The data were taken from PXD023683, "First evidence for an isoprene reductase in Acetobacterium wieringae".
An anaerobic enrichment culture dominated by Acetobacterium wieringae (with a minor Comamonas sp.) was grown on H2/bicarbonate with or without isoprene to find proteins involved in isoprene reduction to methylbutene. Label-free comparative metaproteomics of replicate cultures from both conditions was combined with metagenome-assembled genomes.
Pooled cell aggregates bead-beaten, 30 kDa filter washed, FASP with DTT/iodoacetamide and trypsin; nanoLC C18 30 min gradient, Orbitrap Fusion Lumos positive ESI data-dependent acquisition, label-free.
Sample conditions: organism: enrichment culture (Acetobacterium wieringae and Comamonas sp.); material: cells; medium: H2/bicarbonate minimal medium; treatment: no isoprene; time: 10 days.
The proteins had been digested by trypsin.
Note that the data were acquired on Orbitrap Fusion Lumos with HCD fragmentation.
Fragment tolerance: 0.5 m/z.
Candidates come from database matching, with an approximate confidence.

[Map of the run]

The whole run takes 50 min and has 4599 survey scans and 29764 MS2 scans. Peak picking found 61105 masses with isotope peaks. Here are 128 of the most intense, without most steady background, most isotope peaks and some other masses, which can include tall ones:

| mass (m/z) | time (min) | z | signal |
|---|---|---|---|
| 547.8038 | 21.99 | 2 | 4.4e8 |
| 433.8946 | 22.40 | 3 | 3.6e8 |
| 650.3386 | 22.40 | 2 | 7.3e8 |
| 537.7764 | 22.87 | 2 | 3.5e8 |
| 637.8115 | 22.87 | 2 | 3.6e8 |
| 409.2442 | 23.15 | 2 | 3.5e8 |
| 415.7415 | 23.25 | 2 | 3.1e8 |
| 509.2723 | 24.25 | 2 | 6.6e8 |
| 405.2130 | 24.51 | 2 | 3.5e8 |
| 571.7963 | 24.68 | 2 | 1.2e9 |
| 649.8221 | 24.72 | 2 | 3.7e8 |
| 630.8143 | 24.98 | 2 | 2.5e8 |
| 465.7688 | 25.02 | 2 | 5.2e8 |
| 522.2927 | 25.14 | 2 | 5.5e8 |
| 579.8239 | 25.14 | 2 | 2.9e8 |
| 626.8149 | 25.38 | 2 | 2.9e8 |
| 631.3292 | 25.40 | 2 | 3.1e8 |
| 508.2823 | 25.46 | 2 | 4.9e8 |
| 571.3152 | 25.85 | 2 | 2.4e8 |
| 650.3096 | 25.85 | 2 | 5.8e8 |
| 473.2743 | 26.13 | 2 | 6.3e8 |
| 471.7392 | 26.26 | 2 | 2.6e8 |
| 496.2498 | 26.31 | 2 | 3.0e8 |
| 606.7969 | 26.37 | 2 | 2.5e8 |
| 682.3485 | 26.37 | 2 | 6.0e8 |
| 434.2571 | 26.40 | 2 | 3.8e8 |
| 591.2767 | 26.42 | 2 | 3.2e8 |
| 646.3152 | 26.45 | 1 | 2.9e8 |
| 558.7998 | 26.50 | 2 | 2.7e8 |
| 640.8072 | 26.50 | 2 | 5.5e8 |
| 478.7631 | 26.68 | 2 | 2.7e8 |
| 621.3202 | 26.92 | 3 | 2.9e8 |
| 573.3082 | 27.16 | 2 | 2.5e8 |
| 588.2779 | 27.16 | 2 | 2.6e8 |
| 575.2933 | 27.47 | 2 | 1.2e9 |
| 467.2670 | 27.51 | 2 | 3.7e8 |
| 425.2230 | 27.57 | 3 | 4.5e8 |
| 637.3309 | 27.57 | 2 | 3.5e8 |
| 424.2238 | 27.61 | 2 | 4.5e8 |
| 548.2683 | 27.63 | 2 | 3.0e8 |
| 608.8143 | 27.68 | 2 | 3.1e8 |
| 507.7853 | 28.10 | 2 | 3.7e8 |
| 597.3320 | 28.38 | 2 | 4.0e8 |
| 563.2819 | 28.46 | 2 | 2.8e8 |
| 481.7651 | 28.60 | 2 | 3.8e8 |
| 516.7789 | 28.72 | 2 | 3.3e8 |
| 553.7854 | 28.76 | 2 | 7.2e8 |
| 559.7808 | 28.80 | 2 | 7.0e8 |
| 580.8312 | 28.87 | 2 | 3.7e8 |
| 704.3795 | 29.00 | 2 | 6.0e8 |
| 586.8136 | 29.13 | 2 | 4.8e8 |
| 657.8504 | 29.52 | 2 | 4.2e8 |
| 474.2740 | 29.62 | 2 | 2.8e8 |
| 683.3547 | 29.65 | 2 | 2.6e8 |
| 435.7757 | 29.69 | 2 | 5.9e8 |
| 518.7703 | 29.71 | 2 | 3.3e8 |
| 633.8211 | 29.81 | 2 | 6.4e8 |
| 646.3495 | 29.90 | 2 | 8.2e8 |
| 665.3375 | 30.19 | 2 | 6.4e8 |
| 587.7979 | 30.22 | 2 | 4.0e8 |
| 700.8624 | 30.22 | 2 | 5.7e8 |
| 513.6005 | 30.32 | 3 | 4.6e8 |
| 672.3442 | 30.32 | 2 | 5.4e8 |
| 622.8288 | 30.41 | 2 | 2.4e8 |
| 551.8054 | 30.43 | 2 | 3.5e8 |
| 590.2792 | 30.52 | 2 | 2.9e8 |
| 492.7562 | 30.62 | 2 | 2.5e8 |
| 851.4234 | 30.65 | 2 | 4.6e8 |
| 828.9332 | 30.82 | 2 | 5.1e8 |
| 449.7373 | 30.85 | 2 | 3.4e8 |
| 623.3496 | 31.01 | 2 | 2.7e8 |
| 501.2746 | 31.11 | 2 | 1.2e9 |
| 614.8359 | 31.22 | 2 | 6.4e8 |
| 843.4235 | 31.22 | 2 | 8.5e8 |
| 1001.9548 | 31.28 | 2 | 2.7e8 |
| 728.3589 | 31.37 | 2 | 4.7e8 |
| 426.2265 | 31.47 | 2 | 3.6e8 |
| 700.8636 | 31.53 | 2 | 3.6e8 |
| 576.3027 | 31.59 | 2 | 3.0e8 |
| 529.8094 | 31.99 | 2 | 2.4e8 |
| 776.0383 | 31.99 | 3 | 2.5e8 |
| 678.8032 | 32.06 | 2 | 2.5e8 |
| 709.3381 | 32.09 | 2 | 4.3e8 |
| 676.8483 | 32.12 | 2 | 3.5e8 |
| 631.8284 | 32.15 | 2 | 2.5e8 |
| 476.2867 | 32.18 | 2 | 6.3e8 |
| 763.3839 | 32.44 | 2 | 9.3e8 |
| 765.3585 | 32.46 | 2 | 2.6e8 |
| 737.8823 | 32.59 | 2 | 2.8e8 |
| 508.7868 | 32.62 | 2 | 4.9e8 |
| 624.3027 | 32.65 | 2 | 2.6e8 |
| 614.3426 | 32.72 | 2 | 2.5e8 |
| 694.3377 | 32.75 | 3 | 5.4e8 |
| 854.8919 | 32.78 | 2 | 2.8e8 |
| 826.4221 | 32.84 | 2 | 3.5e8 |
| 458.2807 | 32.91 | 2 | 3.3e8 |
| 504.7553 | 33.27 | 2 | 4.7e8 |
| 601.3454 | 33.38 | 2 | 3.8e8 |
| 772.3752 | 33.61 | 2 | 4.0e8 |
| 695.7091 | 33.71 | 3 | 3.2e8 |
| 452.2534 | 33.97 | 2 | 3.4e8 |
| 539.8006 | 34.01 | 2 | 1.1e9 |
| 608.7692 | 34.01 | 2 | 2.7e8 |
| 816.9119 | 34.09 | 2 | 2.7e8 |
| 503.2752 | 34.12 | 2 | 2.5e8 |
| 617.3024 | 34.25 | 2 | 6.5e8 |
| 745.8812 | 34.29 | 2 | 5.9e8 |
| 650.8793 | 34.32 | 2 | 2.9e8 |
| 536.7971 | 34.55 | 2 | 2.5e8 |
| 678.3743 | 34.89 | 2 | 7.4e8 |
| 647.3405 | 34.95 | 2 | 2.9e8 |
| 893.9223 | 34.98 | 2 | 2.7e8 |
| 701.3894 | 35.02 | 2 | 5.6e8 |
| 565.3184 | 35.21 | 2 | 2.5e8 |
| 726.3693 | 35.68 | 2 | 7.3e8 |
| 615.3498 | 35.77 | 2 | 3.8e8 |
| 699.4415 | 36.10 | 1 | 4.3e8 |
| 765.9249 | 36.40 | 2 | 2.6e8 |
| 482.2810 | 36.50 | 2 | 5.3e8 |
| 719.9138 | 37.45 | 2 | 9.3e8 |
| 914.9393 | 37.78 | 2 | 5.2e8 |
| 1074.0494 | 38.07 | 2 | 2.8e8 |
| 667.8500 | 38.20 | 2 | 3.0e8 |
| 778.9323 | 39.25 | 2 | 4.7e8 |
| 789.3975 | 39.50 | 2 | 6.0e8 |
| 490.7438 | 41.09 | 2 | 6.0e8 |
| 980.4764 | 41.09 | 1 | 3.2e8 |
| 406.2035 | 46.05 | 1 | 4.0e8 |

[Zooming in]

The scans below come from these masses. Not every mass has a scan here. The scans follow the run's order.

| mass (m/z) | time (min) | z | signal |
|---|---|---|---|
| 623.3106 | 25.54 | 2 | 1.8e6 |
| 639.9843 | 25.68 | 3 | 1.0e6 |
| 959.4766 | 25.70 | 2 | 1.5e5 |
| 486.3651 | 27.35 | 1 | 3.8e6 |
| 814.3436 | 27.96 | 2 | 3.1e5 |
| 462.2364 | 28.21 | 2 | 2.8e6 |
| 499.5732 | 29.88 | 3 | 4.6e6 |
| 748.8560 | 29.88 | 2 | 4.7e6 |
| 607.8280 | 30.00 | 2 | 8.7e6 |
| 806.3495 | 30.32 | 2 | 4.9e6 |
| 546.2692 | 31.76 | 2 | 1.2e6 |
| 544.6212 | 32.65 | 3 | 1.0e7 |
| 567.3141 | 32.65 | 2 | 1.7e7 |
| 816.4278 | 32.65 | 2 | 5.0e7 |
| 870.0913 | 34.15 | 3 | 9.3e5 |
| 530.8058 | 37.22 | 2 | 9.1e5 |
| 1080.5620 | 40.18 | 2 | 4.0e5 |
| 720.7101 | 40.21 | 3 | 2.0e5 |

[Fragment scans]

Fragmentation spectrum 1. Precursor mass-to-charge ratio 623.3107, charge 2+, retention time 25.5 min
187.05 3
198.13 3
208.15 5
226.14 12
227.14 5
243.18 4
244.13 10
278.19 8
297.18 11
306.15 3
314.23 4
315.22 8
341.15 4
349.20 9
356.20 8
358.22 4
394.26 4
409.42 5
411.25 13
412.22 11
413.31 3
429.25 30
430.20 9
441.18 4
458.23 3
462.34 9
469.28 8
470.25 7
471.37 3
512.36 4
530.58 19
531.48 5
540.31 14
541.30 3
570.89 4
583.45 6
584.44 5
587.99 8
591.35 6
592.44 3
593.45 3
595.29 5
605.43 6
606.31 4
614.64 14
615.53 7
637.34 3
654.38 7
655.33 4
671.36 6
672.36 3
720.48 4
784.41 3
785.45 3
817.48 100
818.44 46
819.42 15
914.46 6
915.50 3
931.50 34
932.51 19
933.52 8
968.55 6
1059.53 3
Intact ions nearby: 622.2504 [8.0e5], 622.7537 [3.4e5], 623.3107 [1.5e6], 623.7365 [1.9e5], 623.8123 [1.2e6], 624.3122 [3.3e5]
Call: ADKNPEELAMK 0.99
Peak annotations: 187.05 [b2], 278.19 [y2], 297.18 [b3-H2O], 315.22 [b3], 349.20 [y3], 411.25 [b4-H2O], 429.25 [b4], 430.20 [b4 iso1], 462.34 [y4], 530.58 [y9 2+], 591.35 [y5], 592.44 [y5 iso1], 614.64 [precursor-H2O 2+], 637.34 [b6-H2O], 655.33 [b6], 720.48 [y6], 784.41 [b7], 817.48 [y7], 818.44 [y7 iso1], 914.46 [y8-NH3], 915.50 [y8-NH3 iso1], 931.50 [y8], 932.51 [y8 iso1], 968.55 [b9], 1059.53 [y9]

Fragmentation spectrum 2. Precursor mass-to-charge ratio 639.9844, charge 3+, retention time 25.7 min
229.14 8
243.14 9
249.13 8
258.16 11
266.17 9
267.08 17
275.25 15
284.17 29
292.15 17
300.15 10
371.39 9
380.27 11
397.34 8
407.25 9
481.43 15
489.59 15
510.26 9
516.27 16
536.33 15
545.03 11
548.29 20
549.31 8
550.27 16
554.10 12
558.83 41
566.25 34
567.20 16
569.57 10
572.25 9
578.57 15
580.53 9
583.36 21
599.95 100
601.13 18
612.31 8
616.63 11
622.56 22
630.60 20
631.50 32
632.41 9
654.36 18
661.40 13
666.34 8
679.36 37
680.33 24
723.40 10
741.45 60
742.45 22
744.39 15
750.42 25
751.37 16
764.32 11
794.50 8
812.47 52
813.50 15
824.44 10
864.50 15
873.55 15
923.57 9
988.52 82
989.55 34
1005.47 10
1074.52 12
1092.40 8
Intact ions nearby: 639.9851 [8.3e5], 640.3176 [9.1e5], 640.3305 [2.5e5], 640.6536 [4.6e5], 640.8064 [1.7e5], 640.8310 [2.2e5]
Call: EHLDAIANNQASAGEIHK 0.99
Peak annotations: 249.13 [b2-H2O], 266.17 [y2-H2O], 267.08 [b2], 284.17 [y2], 292.15 [y5 2+], 371.39 [y7 2+], 380.27 [b3 or y3-NH3], 397.34 [y3], 548.29 [b5-H2O], 549.31 [b5-H2O iso1], 554.10 [b10 2+], 566.25 [b5], 567.20 [b5 iso1], 583.36 [y5], 654.36 [y6], 679.36 [b6], 723.40 [y7-H2O], 741.45 [y7], 742.45 [y7 iso1], 750.42 [b7], 751.37 [b7 iso1], 812.47 [y8], 813.50 [y8 iso1], 864.50 [b8]

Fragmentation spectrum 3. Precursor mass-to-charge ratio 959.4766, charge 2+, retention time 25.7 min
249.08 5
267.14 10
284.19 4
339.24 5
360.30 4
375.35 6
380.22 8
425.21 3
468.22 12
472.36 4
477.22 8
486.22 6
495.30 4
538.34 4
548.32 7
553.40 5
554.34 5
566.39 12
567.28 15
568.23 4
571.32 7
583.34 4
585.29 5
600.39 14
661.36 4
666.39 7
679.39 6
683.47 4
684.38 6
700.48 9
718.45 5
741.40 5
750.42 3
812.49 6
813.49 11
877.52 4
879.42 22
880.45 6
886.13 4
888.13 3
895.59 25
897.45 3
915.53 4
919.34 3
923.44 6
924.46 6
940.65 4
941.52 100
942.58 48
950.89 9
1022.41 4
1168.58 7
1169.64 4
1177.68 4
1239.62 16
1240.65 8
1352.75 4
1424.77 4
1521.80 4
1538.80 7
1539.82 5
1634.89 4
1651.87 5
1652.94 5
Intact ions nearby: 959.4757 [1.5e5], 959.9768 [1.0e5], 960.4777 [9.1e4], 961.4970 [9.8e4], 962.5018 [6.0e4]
Same neutral mass as scan 2, in a different charge state and at about the same time. The peaks in common include scan 2's b2, b5, b6, b7, y2, y5, y7 and y8.
Call: EHLDAIANNQASAGEIHK 0.99
Peak annotations: 249.08 [b2-H2O], 267.14 [b2], 284.19 [y2], 477.22 [b4-H2O], 495.30 [b4], 538.34 [a5], 548.32 [b5-H2O], 566.39 [b5], 583.34 [y5], 661.36 [b6-H2O], 679.39 [b6], 741.40 [y7], 750.42 [b7], 812.49 [y8], 923.44 [y9-NH3], 940.65 [y9], 1168.58 [y11], 1169.64 [y11 iso1], 1177.68 [b11], 1239.62 [y12], 1240.65 [y12 iso1], 1352.75 [y13], 1538.80 [y15], 1539.82 [y15 iso1], 1651.87 [y16], 1652.94 [y16 iso1]

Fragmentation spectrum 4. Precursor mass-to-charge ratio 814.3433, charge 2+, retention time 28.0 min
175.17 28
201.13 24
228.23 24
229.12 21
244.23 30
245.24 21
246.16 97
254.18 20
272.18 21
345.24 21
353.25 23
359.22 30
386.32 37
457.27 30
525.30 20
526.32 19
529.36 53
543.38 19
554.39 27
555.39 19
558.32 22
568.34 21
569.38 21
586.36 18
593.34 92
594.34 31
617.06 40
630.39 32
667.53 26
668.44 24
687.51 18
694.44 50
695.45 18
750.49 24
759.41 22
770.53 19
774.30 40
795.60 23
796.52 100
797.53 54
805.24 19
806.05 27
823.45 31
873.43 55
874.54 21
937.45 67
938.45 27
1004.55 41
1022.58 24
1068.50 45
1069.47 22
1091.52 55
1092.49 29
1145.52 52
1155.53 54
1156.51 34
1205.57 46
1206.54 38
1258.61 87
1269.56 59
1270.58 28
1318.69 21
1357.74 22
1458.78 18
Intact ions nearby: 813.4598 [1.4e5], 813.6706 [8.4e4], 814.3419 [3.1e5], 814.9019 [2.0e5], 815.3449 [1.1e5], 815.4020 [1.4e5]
Call: MNLNSMNETPM[+15.9949]SSR 0.99
Peak annotations: 175.17 [y1], 228.23 [b2-H2O], 244.23 [y2-H2O], 246.16 [b2], 359.22 [b3], 543.38 [b5-NH3], 569.38 [y10-H2O 2+], 593.34 [y5], 594.34 [y5 iso1], 694.44 [y6], 695.45 [y6 iso1], 823.45 [y7], 937.45 [y8], 938.45 [y8 iso1], 1068.50 [y9], 1069.47 [y9 iso1], 1155.53 [y10], 1156.51 [y10 iso1], 1269.56 [y11], 1270.58 [y11 iso1]

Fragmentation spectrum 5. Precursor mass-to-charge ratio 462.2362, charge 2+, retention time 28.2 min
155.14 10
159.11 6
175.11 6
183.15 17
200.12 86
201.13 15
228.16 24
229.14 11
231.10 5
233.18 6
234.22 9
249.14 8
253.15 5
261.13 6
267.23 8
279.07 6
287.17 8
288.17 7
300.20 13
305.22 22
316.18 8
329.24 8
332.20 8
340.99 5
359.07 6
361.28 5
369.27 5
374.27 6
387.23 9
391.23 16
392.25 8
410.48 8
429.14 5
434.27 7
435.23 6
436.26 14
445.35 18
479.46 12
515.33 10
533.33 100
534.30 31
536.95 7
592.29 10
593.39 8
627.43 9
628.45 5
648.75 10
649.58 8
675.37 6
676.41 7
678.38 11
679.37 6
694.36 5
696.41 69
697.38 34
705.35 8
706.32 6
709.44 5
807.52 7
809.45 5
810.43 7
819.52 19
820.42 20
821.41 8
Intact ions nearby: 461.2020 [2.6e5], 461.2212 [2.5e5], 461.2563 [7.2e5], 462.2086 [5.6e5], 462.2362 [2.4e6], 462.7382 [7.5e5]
Call: NLYPMASK 0.95
Peak annotations: 200.12 [a2], 228.16 [b2], 234.22 [y2], 267.23 [y5 2+], 287.17 [y3-H2O], 305.22 [y3], 374.27 [b3-NH3], 391.23 [b3], 436.26 [y4], 515.33 [y5-H2O], 533.33 [y5], 534.30 [y5 iso1], 678.38 [y6-H2O], 696.41 [y6], 697.38 [y6 iso1], 809.45 [y7]

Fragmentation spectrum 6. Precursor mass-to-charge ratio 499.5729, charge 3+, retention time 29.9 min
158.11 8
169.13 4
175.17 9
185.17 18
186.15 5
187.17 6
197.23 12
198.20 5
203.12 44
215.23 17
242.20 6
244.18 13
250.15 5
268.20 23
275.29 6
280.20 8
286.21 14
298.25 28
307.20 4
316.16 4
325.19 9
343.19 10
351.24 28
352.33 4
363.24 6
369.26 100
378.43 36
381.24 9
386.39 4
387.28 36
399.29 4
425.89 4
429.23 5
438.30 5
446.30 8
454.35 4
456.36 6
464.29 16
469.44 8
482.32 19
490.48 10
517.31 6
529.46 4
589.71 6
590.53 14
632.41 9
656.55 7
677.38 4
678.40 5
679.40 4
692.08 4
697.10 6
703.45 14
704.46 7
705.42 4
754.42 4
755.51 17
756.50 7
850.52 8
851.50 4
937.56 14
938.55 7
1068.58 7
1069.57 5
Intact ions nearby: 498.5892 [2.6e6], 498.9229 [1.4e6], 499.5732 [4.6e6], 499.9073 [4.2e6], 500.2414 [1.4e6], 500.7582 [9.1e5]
Call: NADQMSFADIEKK 0.99
Peak annotations: 158.11 [a2], 169.13 [b2-NH3], 203.12 [y3 2+], 215.23 [b4 2+], 275.29 [y2], 343.19 [y6-H2O 2+], 387.28 [y3-NH3], 425.89 [y7 2+], 429.23 [b4], 469.44 [y8 2+], 517.31 [y4], 632.41 [y5], 656.55 [y11 2+], 692.08 [y12 2+], 703.45 [y6], 704.46 [y6 iso1], 850.52 [y7], 851.50 [y7 iso1], 937.56 [y8], 938.55 [y8 iso1], 1068.58 [y9], 1069.57 [y9 iso1]

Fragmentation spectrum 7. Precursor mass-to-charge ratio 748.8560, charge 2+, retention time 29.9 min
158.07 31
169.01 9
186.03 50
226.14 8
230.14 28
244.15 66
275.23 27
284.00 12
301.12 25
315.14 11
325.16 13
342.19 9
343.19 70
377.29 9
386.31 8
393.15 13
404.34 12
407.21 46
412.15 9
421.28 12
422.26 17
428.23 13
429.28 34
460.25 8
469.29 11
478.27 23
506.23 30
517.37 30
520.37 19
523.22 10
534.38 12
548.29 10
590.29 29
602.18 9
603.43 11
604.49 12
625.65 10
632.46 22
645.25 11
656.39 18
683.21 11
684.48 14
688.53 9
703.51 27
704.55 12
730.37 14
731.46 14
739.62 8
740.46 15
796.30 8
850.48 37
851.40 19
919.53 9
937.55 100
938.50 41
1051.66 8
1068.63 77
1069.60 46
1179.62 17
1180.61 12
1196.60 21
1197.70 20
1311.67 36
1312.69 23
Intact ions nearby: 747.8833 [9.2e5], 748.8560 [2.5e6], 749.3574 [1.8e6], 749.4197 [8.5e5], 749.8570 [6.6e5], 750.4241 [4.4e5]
Same neutral mass as scan 6, in a different charge state and at about the same time. Shared peaks include scan 6's y4, y5, y6, y7, y8, y8 2+, y9 and y11 2+.
Call: NADQMSFADIEKK 0.99
Peak annotations: 158.07 [a2], 169.01 [b2-NH3], 186.03 [b2], 275.23 [y2], 301.12 [b3], 386.31 [y3-H2O], 404.34 [y3], 412.15 [b4-NH3], 429.28 [b4], 460.25 [y8-H2O 2+], 469.29 [y8 2+], 517.37 [y4], 632.46 [y5], 656.39 [y11 2+], 703.51 [y6], 704.55 [y6 iso1], 739.62 [precursor-H2O 2+], 850.48 [y7], 851.40 [y7 iso1], 919.53 [y8-H2O], 937.55 [y8], 938.50 [y8 iso1], 1068.63 [y9], 1069.60 [y9 iso1], 1179.62 [y10-NH3], 1180.61 [y10-NH3 iso1], 1196.60 [y10], 1311.67 [y11], 1312.69 [y11 iso1]

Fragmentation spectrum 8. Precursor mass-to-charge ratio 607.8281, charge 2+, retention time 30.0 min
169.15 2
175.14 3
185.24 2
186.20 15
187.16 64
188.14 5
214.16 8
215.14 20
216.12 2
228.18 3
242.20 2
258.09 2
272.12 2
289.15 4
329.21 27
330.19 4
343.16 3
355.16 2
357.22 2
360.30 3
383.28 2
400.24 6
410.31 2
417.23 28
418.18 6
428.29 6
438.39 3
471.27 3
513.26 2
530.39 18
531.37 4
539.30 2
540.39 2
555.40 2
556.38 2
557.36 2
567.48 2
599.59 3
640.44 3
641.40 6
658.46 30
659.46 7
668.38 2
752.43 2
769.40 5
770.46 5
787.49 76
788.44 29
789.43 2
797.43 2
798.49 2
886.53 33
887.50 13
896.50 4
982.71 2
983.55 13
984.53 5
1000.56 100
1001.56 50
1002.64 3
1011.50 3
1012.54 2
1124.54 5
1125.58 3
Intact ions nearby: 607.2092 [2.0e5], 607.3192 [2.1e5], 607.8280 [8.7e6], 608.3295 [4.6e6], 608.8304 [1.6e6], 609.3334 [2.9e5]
Call: TINVEQLGANR 0.99
Peak annotations: 175.14 [y1], 187.16 [a2], 215.14 [b2], 289.15 [y2], 329.21 [b3], 343.16 [y3-NH3], 360.30 [y3], 410.31 [b4-H2O], 417.23 [y4], 418.18 [y4 iso1], 428.29 [b4], 530.39 [y5], 531.37 [y5 iso1], 539.30 [b5-H2O], 557.36 [b5], 640.44 [y6-H2O], 641.40 [y6-NH3], 658.46 [y6], 659.46 [y6 iso1], 668.38 [b6-NH3], 769.40 [y7-H2O], 787.49 [y7], 788.44 [y7 iso1], 886.53 [y8], 887.50 [y8 iso1], 983.55 [y9-NH3], 984.53 [y9-NH3 iso1], 1000.56 [y9], 1001.56 [y9 iso1]

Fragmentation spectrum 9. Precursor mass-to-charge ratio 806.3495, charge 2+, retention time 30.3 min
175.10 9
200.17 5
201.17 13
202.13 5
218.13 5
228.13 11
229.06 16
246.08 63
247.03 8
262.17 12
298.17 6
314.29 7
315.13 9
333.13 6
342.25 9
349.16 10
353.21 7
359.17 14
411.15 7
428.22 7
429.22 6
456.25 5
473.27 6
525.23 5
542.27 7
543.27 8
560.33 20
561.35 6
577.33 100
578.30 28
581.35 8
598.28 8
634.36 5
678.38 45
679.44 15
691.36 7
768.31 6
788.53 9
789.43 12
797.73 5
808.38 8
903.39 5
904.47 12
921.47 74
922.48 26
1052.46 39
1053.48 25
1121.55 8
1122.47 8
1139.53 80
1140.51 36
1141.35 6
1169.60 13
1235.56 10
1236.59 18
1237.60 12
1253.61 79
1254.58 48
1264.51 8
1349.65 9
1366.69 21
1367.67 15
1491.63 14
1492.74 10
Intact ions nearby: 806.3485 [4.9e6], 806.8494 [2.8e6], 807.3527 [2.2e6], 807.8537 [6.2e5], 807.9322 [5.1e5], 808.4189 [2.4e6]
Compared with scan 4, the neutral mass is about 15.99 Da lighter. The peaks in common include that scan's b2, b3 and y1. Shifted by that mass: scan 4's y5 to 577.33, y6 to 678.38, y8 to 921.47, y9 to 1052.46, y10 to 1139.53.
Call: MNLNSMNETPMSSR 0.99
Peak annotations: 175.10 [y1], 218.13 [a2], 228.13 [b2-H2O], 229.06 [b2-NH3], 246.08 [b2], 262.17 [y2], 342.25 [b3-NH3], 349.16 [y3], 359.17 [b3], 456.25 [b4-NH3], 473.27 [b4], 542.27 [b5-H2O], 543.27 [b5-NH3], 560.33 [b5], 561.35 [b5 iso1], 577.33 [y5], 578.30 [y5 iso1], 678.38 [y6], 679.44 [y6 iso1], 691.36 [b6], 789.43 [y7-H2O], 903.39 [y8-H2O], 904.47 [y8-NH3], 921.47 [y8], 922.48 [y8 iso1], 1052.46 [y9], 1053.48 [y9 iso1], 1121.55 [y10-H2O], 1122.47 [y10-NH3], 1139.53 [y10], 1140.51 [y10 iso1], 1235.56 [y11-H2O or a11], 1236.59 [y11-NH3], 1237.60 [y11-NH3 iso1], 1253.61 [y11], 1254.58 [y11 iso1], 1349.65 [y12-NH3], 1366.69 [y12], 1367.67 [y12 iso1]

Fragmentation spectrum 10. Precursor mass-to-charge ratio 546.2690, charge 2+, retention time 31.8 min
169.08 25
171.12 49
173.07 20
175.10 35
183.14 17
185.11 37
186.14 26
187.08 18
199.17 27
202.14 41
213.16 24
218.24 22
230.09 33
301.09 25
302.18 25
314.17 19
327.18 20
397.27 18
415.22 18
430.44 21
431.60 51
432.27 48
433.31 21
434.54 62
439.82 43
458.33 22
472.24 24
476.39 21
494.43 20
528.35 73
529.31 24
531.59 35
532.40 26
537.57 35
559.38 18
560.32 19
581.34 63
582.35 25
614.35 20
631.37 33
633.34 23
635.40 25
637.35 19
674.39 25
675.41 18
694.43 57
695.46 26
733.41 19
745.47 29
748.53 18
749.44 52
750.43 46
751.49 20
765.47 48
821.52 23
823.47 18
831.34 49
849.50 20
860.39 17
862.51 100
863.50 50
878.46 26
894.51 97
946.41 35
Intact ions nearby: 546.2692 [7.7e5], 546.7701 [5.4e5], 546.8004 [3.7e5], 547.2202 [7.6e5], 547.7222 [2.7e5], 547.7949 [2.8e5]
Call: NDPALFMQR 0.99
Peak annotations: 175.10 [y1], 202.14 [a2], 213.16 [b2-NH3], 230.09 [b2], 327.18 [b3], 537.57 [precursor-H2O 2+], 581.34 [y4], 582.35 [y4 iso1], 694.43 [y5], 695.46 [y5 iso1], 765.47 [y6], 862.51 [y7], 863.50 [y7 iso1]

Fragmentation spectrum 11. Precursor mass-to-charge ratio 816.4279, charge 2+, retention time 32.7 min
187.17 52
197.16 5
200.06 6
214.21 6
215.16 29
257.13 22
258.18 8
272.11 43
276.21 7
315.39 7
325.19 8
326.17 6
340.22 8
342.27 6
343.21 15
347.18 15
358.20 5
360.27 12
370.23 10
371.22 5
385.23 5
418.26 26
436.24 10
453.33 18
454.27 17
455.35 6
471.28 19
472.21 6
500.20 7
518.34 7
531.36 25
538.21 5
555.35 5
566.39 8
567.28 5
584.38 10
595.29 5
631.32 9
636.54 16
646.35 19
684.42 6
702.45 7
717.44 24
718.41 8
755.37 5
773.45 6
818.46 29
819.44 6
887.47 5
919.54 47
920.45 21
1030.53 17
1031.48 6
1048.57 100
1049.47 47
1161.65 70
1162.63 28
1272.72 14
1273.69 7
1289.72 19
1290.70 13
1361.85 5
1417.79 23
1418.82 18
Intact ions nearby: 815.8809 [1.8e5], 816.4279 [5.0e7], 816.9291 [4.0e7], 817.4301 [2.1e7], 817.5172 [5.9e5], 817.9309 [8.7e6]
Call: TLGAQIETTADIAAEK 0.99
Peak annotations: 187.17 [a2], 197.16 [b2-H2O], 215.16 [b2], 272.11 [b3], 276.21 [y2], 325.19 [b4-H2O], 343.21 [b4], 347.18 [y3], 418.26 [y4], 453.33 [b5-H2O], 471.28 [b5], 472.21 [b5 iso1], 531.36 [y5], 566.39 [b6-H2O], 584.38 [b6], 636.54 [y12-H2O 2+], 646.35 [y6], 717.44 [y7], 718.41 [y7 iso1], 818.46 [y8], 819.44 [y8 iso1], 887.47 [a9], 919.54 [y9], 920.45 [y9 iso1], 1030.53 [y10-H2O], 1048.57 [y10], 1049.47 [y10 iso1], 1161.65 [y11], 1162.63 [y11 iso1], 1272.72 [y12-NH3], 1273.69 [y12-NH3 iso1], 1289.72 [y12], 1290.70 [y12 iso1], 1417.79 [y14], 1418.82 [y14 iso1]

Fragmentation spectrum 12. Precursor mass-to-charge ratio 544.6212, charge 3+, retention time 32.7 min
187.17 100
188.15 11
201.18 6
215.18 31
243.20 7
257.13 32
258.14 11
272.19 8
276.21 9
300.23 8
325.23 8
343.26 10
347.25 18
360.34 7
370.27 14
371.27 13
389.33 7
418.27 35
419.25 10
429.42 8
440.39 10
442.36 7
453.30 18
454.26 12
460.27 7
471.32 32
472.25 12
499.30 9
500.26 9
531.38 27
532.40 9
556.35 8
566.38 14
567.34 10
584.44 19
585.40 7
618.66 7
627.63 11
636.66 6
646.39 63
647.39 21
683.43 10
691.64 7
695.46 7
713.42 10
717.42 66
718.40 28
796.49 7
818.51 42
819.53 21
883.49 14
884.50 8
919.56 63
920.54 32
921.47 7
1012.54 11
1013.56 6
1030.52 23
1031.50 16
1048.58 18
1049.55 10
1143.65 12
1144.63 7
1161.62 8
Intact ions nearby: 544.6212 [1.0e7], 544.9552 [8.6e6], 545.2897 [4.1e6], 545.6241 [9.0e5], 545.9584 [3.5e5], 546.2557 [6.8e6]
Same neutral mass as scan 11, in a different charge state and at about the same time. Recurring here: that scan's y4, y5, y6, y7, y8, y9, y10 and y11.
Call: TLGAQIETTADIAAEK 0.99
Peak annotations: 187.17 [a2], 215.18 [b2], 272.19 [b3], 276.21 [y2], 325.23 [b4-H2O], 343.26 [b4], 347.25 [y3], 418.27 [y4], 419.25 [y4 iso1], 453.30 [b5-H2O], 460.27 [y9 2+], 471.32 [b5], 472.25 [b5 iso1], 531.38 [y5], 532.40 [y5 iso1], 556.35 [a6], 566.38 [b6-H2O], 584.44 [b6], 585.40 [b6 iso1], 646.39 [y6], 647.39 [y6 iso1], 695.46 [b7-H2O], 713.42 [b7], 717.42 [y7], 718.40 [y7 iso1], 796.49 [b8-H2O], 818.51 [y8], 819.53 [y8 iso1], 919.56 [y9], 920.54 [y9 iso1], 1030.52 [y10-H2O], 1031.50 [y10-H2O iso1], 1048.58 [y10], 1049.55 [y10 iso1], 1143.65 [y11-H2O], 1161.62 [y11]

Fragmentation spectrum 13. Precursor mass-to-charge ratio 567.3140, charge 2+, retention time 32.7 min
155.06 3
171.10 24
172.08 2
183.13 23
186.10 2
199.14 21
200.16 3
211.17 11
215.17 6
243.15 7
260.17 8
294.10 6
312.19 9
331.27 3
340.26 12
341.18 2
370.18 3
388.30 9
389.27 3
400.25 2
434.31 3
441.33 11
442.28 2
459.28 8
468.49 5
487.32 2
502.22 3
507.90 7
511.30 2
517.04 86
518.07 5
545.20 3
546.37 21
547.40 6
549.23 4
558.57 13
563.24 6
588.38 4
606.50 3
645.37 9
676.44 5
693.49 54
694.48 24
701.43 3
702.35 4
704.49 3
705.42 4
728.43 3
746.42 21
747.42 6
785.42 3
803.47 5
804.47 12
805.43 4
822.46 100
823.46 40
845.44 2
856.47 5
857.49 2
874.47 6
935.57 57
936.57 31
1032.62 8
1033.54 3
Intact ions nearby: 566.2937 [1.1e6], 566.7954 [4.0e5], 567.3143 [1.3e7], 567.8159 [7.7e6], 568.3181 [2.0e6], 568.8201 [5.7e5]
Call: TPIEFSAGAIK 0.99
Peak annotations: 171.10 [a2], 199.14 [b2], 243.15 [y2-NH3], 260.17 [y2], 312.19 [b3], 331.27 [y3], 388.30 [y4], 389.27 [y4 iso1], 441.33 [b4], 517.04 [y10 2+], 546.37 [y6], 547.40 [y6 iso1], 558.57 [precursor-H2O 2+], 588.38 [b5], 676.44 [y7-NH3], 693.49 [y7], 694.48 [y7 iso1], 728.43 [b7-H2O], 746.42 [b7], 747.42 [b7 iso1], 785.42 [b8-H2O], 803.47 [b8], 804.47 [y8-H2O], 822.46 [y8], 823.46 [y8 iso1], 856.47 [b9-H2O], 857.49 [b9-H2O iso1], 874.47 [b9], 935.57 [y9], 936.57 [y9 iso1], 1032.62 [y10], 1033.54 [y10 iso1]

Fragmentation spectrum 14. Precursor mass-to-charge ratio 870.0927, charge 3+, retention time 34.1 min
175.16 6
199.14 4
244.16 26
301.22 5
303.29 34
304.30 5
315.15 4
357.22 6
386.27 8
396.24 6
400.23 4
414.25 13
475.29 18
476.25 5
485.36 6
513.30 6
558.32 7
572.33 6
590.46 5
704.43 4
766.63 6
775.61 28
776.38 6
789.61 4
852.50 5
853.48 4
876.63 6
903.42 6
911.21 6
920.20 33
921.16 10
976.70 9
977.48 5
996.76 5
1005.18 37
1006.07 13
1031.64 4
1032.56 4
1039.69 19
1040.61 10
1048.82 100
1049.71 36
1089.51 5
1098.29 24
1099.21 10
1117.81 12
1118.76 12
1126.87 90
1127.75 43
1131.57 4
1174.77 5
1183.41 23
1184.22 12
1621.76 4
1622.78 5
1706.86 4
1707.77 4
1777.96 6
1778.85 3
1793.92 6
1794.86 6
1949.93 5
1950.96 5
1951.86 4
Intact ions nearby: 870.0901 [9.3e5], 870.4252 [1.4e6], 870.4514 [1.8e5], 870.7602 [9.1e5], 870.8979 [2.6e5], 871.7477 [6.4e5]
Call: SGVLGVSGISSDFRDVEGAANN[+0.9840]GDKR 0.95
Peak annotations: 175.16 [y1], 244.16 [b3], 303.29 [y2], 357.22 [b4], 396.24 [b5-H2O], 400.23 [y3-H2O], 414.25 [b5], 475.29 [y4], 476.25 [y4 iso1], 485.36 [a6], 513.30 [b6], 590.46 [y5], 704.43 [y6], 775.61 [y14 2+], 876.63 [y16 2+], 903.42 [y9], 920.20 [y17 2+], 976.70 [y18 2+], 1005.18 [y19 2+], 1031.64 [a12], 1032.56 [y10], 1039.69 [y20-H2O 2+], 1048.82 [y20 2+], 1098.29 [y21 2+], 1117.81 [y22-H2O 2+], 1126.87 [y22 2+], 1131.57 [y11], 1183.41 [y23 2+]

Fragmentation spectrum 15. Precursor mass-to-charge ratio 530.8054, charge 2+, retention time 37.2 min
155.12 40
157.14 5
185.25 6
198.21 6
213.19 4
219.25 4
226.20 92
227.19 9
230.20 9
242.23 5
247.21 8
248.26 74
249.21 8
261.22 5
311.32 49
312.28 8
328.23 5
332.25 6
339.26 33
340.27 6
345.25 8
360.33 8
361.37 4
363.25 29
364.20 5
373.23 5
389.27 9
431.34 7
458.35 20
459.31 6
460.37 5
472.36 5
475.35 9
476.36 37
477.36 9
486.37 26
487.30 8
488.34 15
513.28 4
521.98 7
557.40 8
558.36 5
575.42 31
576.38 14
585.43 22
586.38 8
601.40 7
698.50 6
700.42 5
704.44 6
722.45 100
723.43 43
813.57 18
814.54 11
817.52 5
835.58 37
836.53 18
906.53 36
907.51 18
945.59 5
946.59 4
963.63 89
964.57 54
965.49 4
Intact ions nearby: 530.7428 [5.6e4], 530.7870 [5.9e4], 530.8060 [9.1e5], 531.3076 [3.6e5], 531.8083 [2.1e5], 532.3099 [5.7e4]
Call: PGAIFVIDTK 0.99
Peak annotations: 155.12 [b2], 198.21 [a3], 226.20 [b3], 230.20 [y2-H2O], 248.26 [y2], 311.32 [a4], 339.26 [b4], 345.25 [y3-H2O], 363.25 [y3], 364.20 [y3 iso1], 458.35 [y4-H2O or a5], 476.36 [y4], 477.36 [y4 iso1], 486.37 [b5], 487.30 [b5 iso1], 521.98 [precursor-H2O 2+], 575.42 [y5], 576.38 [y5 iso1], 585.43 [b6], 586.38 [b6 iso1], 698.50 [b7], 704.44 [y6-H2O], 722.45 [y6], 723.43 [y6 iso1], 813.57 [b8], 814.54 [b8 iso1], 817.52 [y7-H2O], 835.58 [y7], 836.53 [y7 iso1], 906.53 [y8], 907.51 [y8 iso1], 945.59 [y9-H2O], 963.63 [y9], 964.57 [y9 iso1]

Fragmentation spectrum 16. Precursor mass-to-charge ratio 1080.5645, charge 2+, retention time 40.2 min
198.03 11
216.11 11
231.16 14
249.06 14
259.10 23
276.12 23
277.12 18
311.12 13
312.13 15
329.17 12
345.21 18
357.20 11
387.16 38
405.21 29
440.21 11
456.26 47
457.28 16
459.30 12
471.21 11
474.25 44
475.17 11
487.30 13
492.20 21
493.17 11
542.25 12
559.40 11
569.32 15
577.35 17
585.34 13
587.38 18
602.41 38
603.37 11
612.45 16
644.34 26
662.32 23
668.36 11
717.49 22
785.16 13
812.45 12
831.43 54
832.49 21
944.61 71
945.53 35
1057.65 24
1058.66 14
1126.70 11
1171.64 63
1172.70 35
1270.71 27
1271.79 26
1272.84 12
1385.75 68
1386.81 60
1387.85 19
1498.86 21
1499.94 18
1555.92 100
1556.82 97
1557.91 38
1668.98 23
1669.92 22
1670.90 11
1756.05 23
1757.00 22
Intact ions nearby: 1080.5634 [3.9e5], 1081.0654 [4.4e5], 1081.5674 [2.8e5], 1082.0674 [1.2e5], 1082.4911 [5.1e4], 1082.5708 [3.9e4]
Call: EFQSLGLDVNILNDQEVVK 0.99
Peak annotations: 249.06 [a2], 259.10 [b2-H2O], 277.12 [b2], 345.21 [y3], 387.16 [b3-H2O], 405.21 [b3], 456.26 [y4-H2O], 474.25 [y4 or b4-H2O], 492.20 [b4], 577.35 [a5], 585.34 [y5-NH3], 587.38 [b5-H2O], 602.41 [y5], 603.37 [y5 iso1], 644.34 [b6-H2O], 662.32 [b6], 717.49 [y6], 831.43 [y7], 832.49 [y7 iso1], 944.61 [y8], 945.53 [y8 iso1], 1057.65 [y9], 1058.66 [y9 iso1], 1171.64 [y10], 1172.70 [y10 iso1], 1270.71 [y11], 1271.79 [y11 iso1], 1385.75 [y12], 1386.81 [y12 iso1], 1498.86 [y13], 1499.94 [y13 iso1], 1555.92 [y14], 1556.82 [y14 iso1], 1668.98 [y15], 1669.92 [y15 iso1], 1756.05 [y16], 1757.00 [y16 iso1]

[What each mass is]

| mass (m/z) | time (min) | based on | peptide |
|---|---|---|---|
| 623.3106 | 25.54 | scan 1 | ADKNPEELAMK |
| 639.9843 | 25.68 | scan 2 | EHLDAIANNQASAGEIHK |
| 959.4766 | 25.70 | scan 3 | EHLDAIANNQASAGEIHK |
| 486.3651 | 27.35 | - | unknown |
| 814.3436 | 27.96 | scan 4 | MNLNSMNETPM[+15.9949]SSR |
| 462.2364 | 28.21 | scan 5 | NLYPMASK |
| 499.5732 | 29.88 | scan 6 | NADQMSFADIEKK |
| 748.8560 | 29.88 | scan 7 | NADQMSFADIEKK |
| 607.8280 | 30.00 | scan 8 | TINVEQLGANR |
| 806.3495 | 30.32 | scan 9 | MNLNSMNETPMSSR |
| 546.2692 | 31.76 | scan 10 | NDPALFMQR |
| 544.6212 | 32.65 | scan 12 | TLGAQIETTADIAAEK |
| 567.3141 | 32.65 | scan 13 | TPIEFSAGAIK |
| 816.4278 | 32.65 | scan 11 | TLGAQIETTADIAAEK |
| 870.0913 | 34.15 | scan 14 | SGVLGVSGISSDFRDVEGAANN[+0.9840]GDKR |
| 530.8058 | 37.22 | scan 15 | PGAIFVIDTK |
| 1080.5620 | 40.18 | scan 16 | EFQSLGLDVNILNDQEVVK |
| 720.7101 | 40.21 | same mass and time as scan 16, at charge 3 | EFQSLGLDVNILNDQEVVK |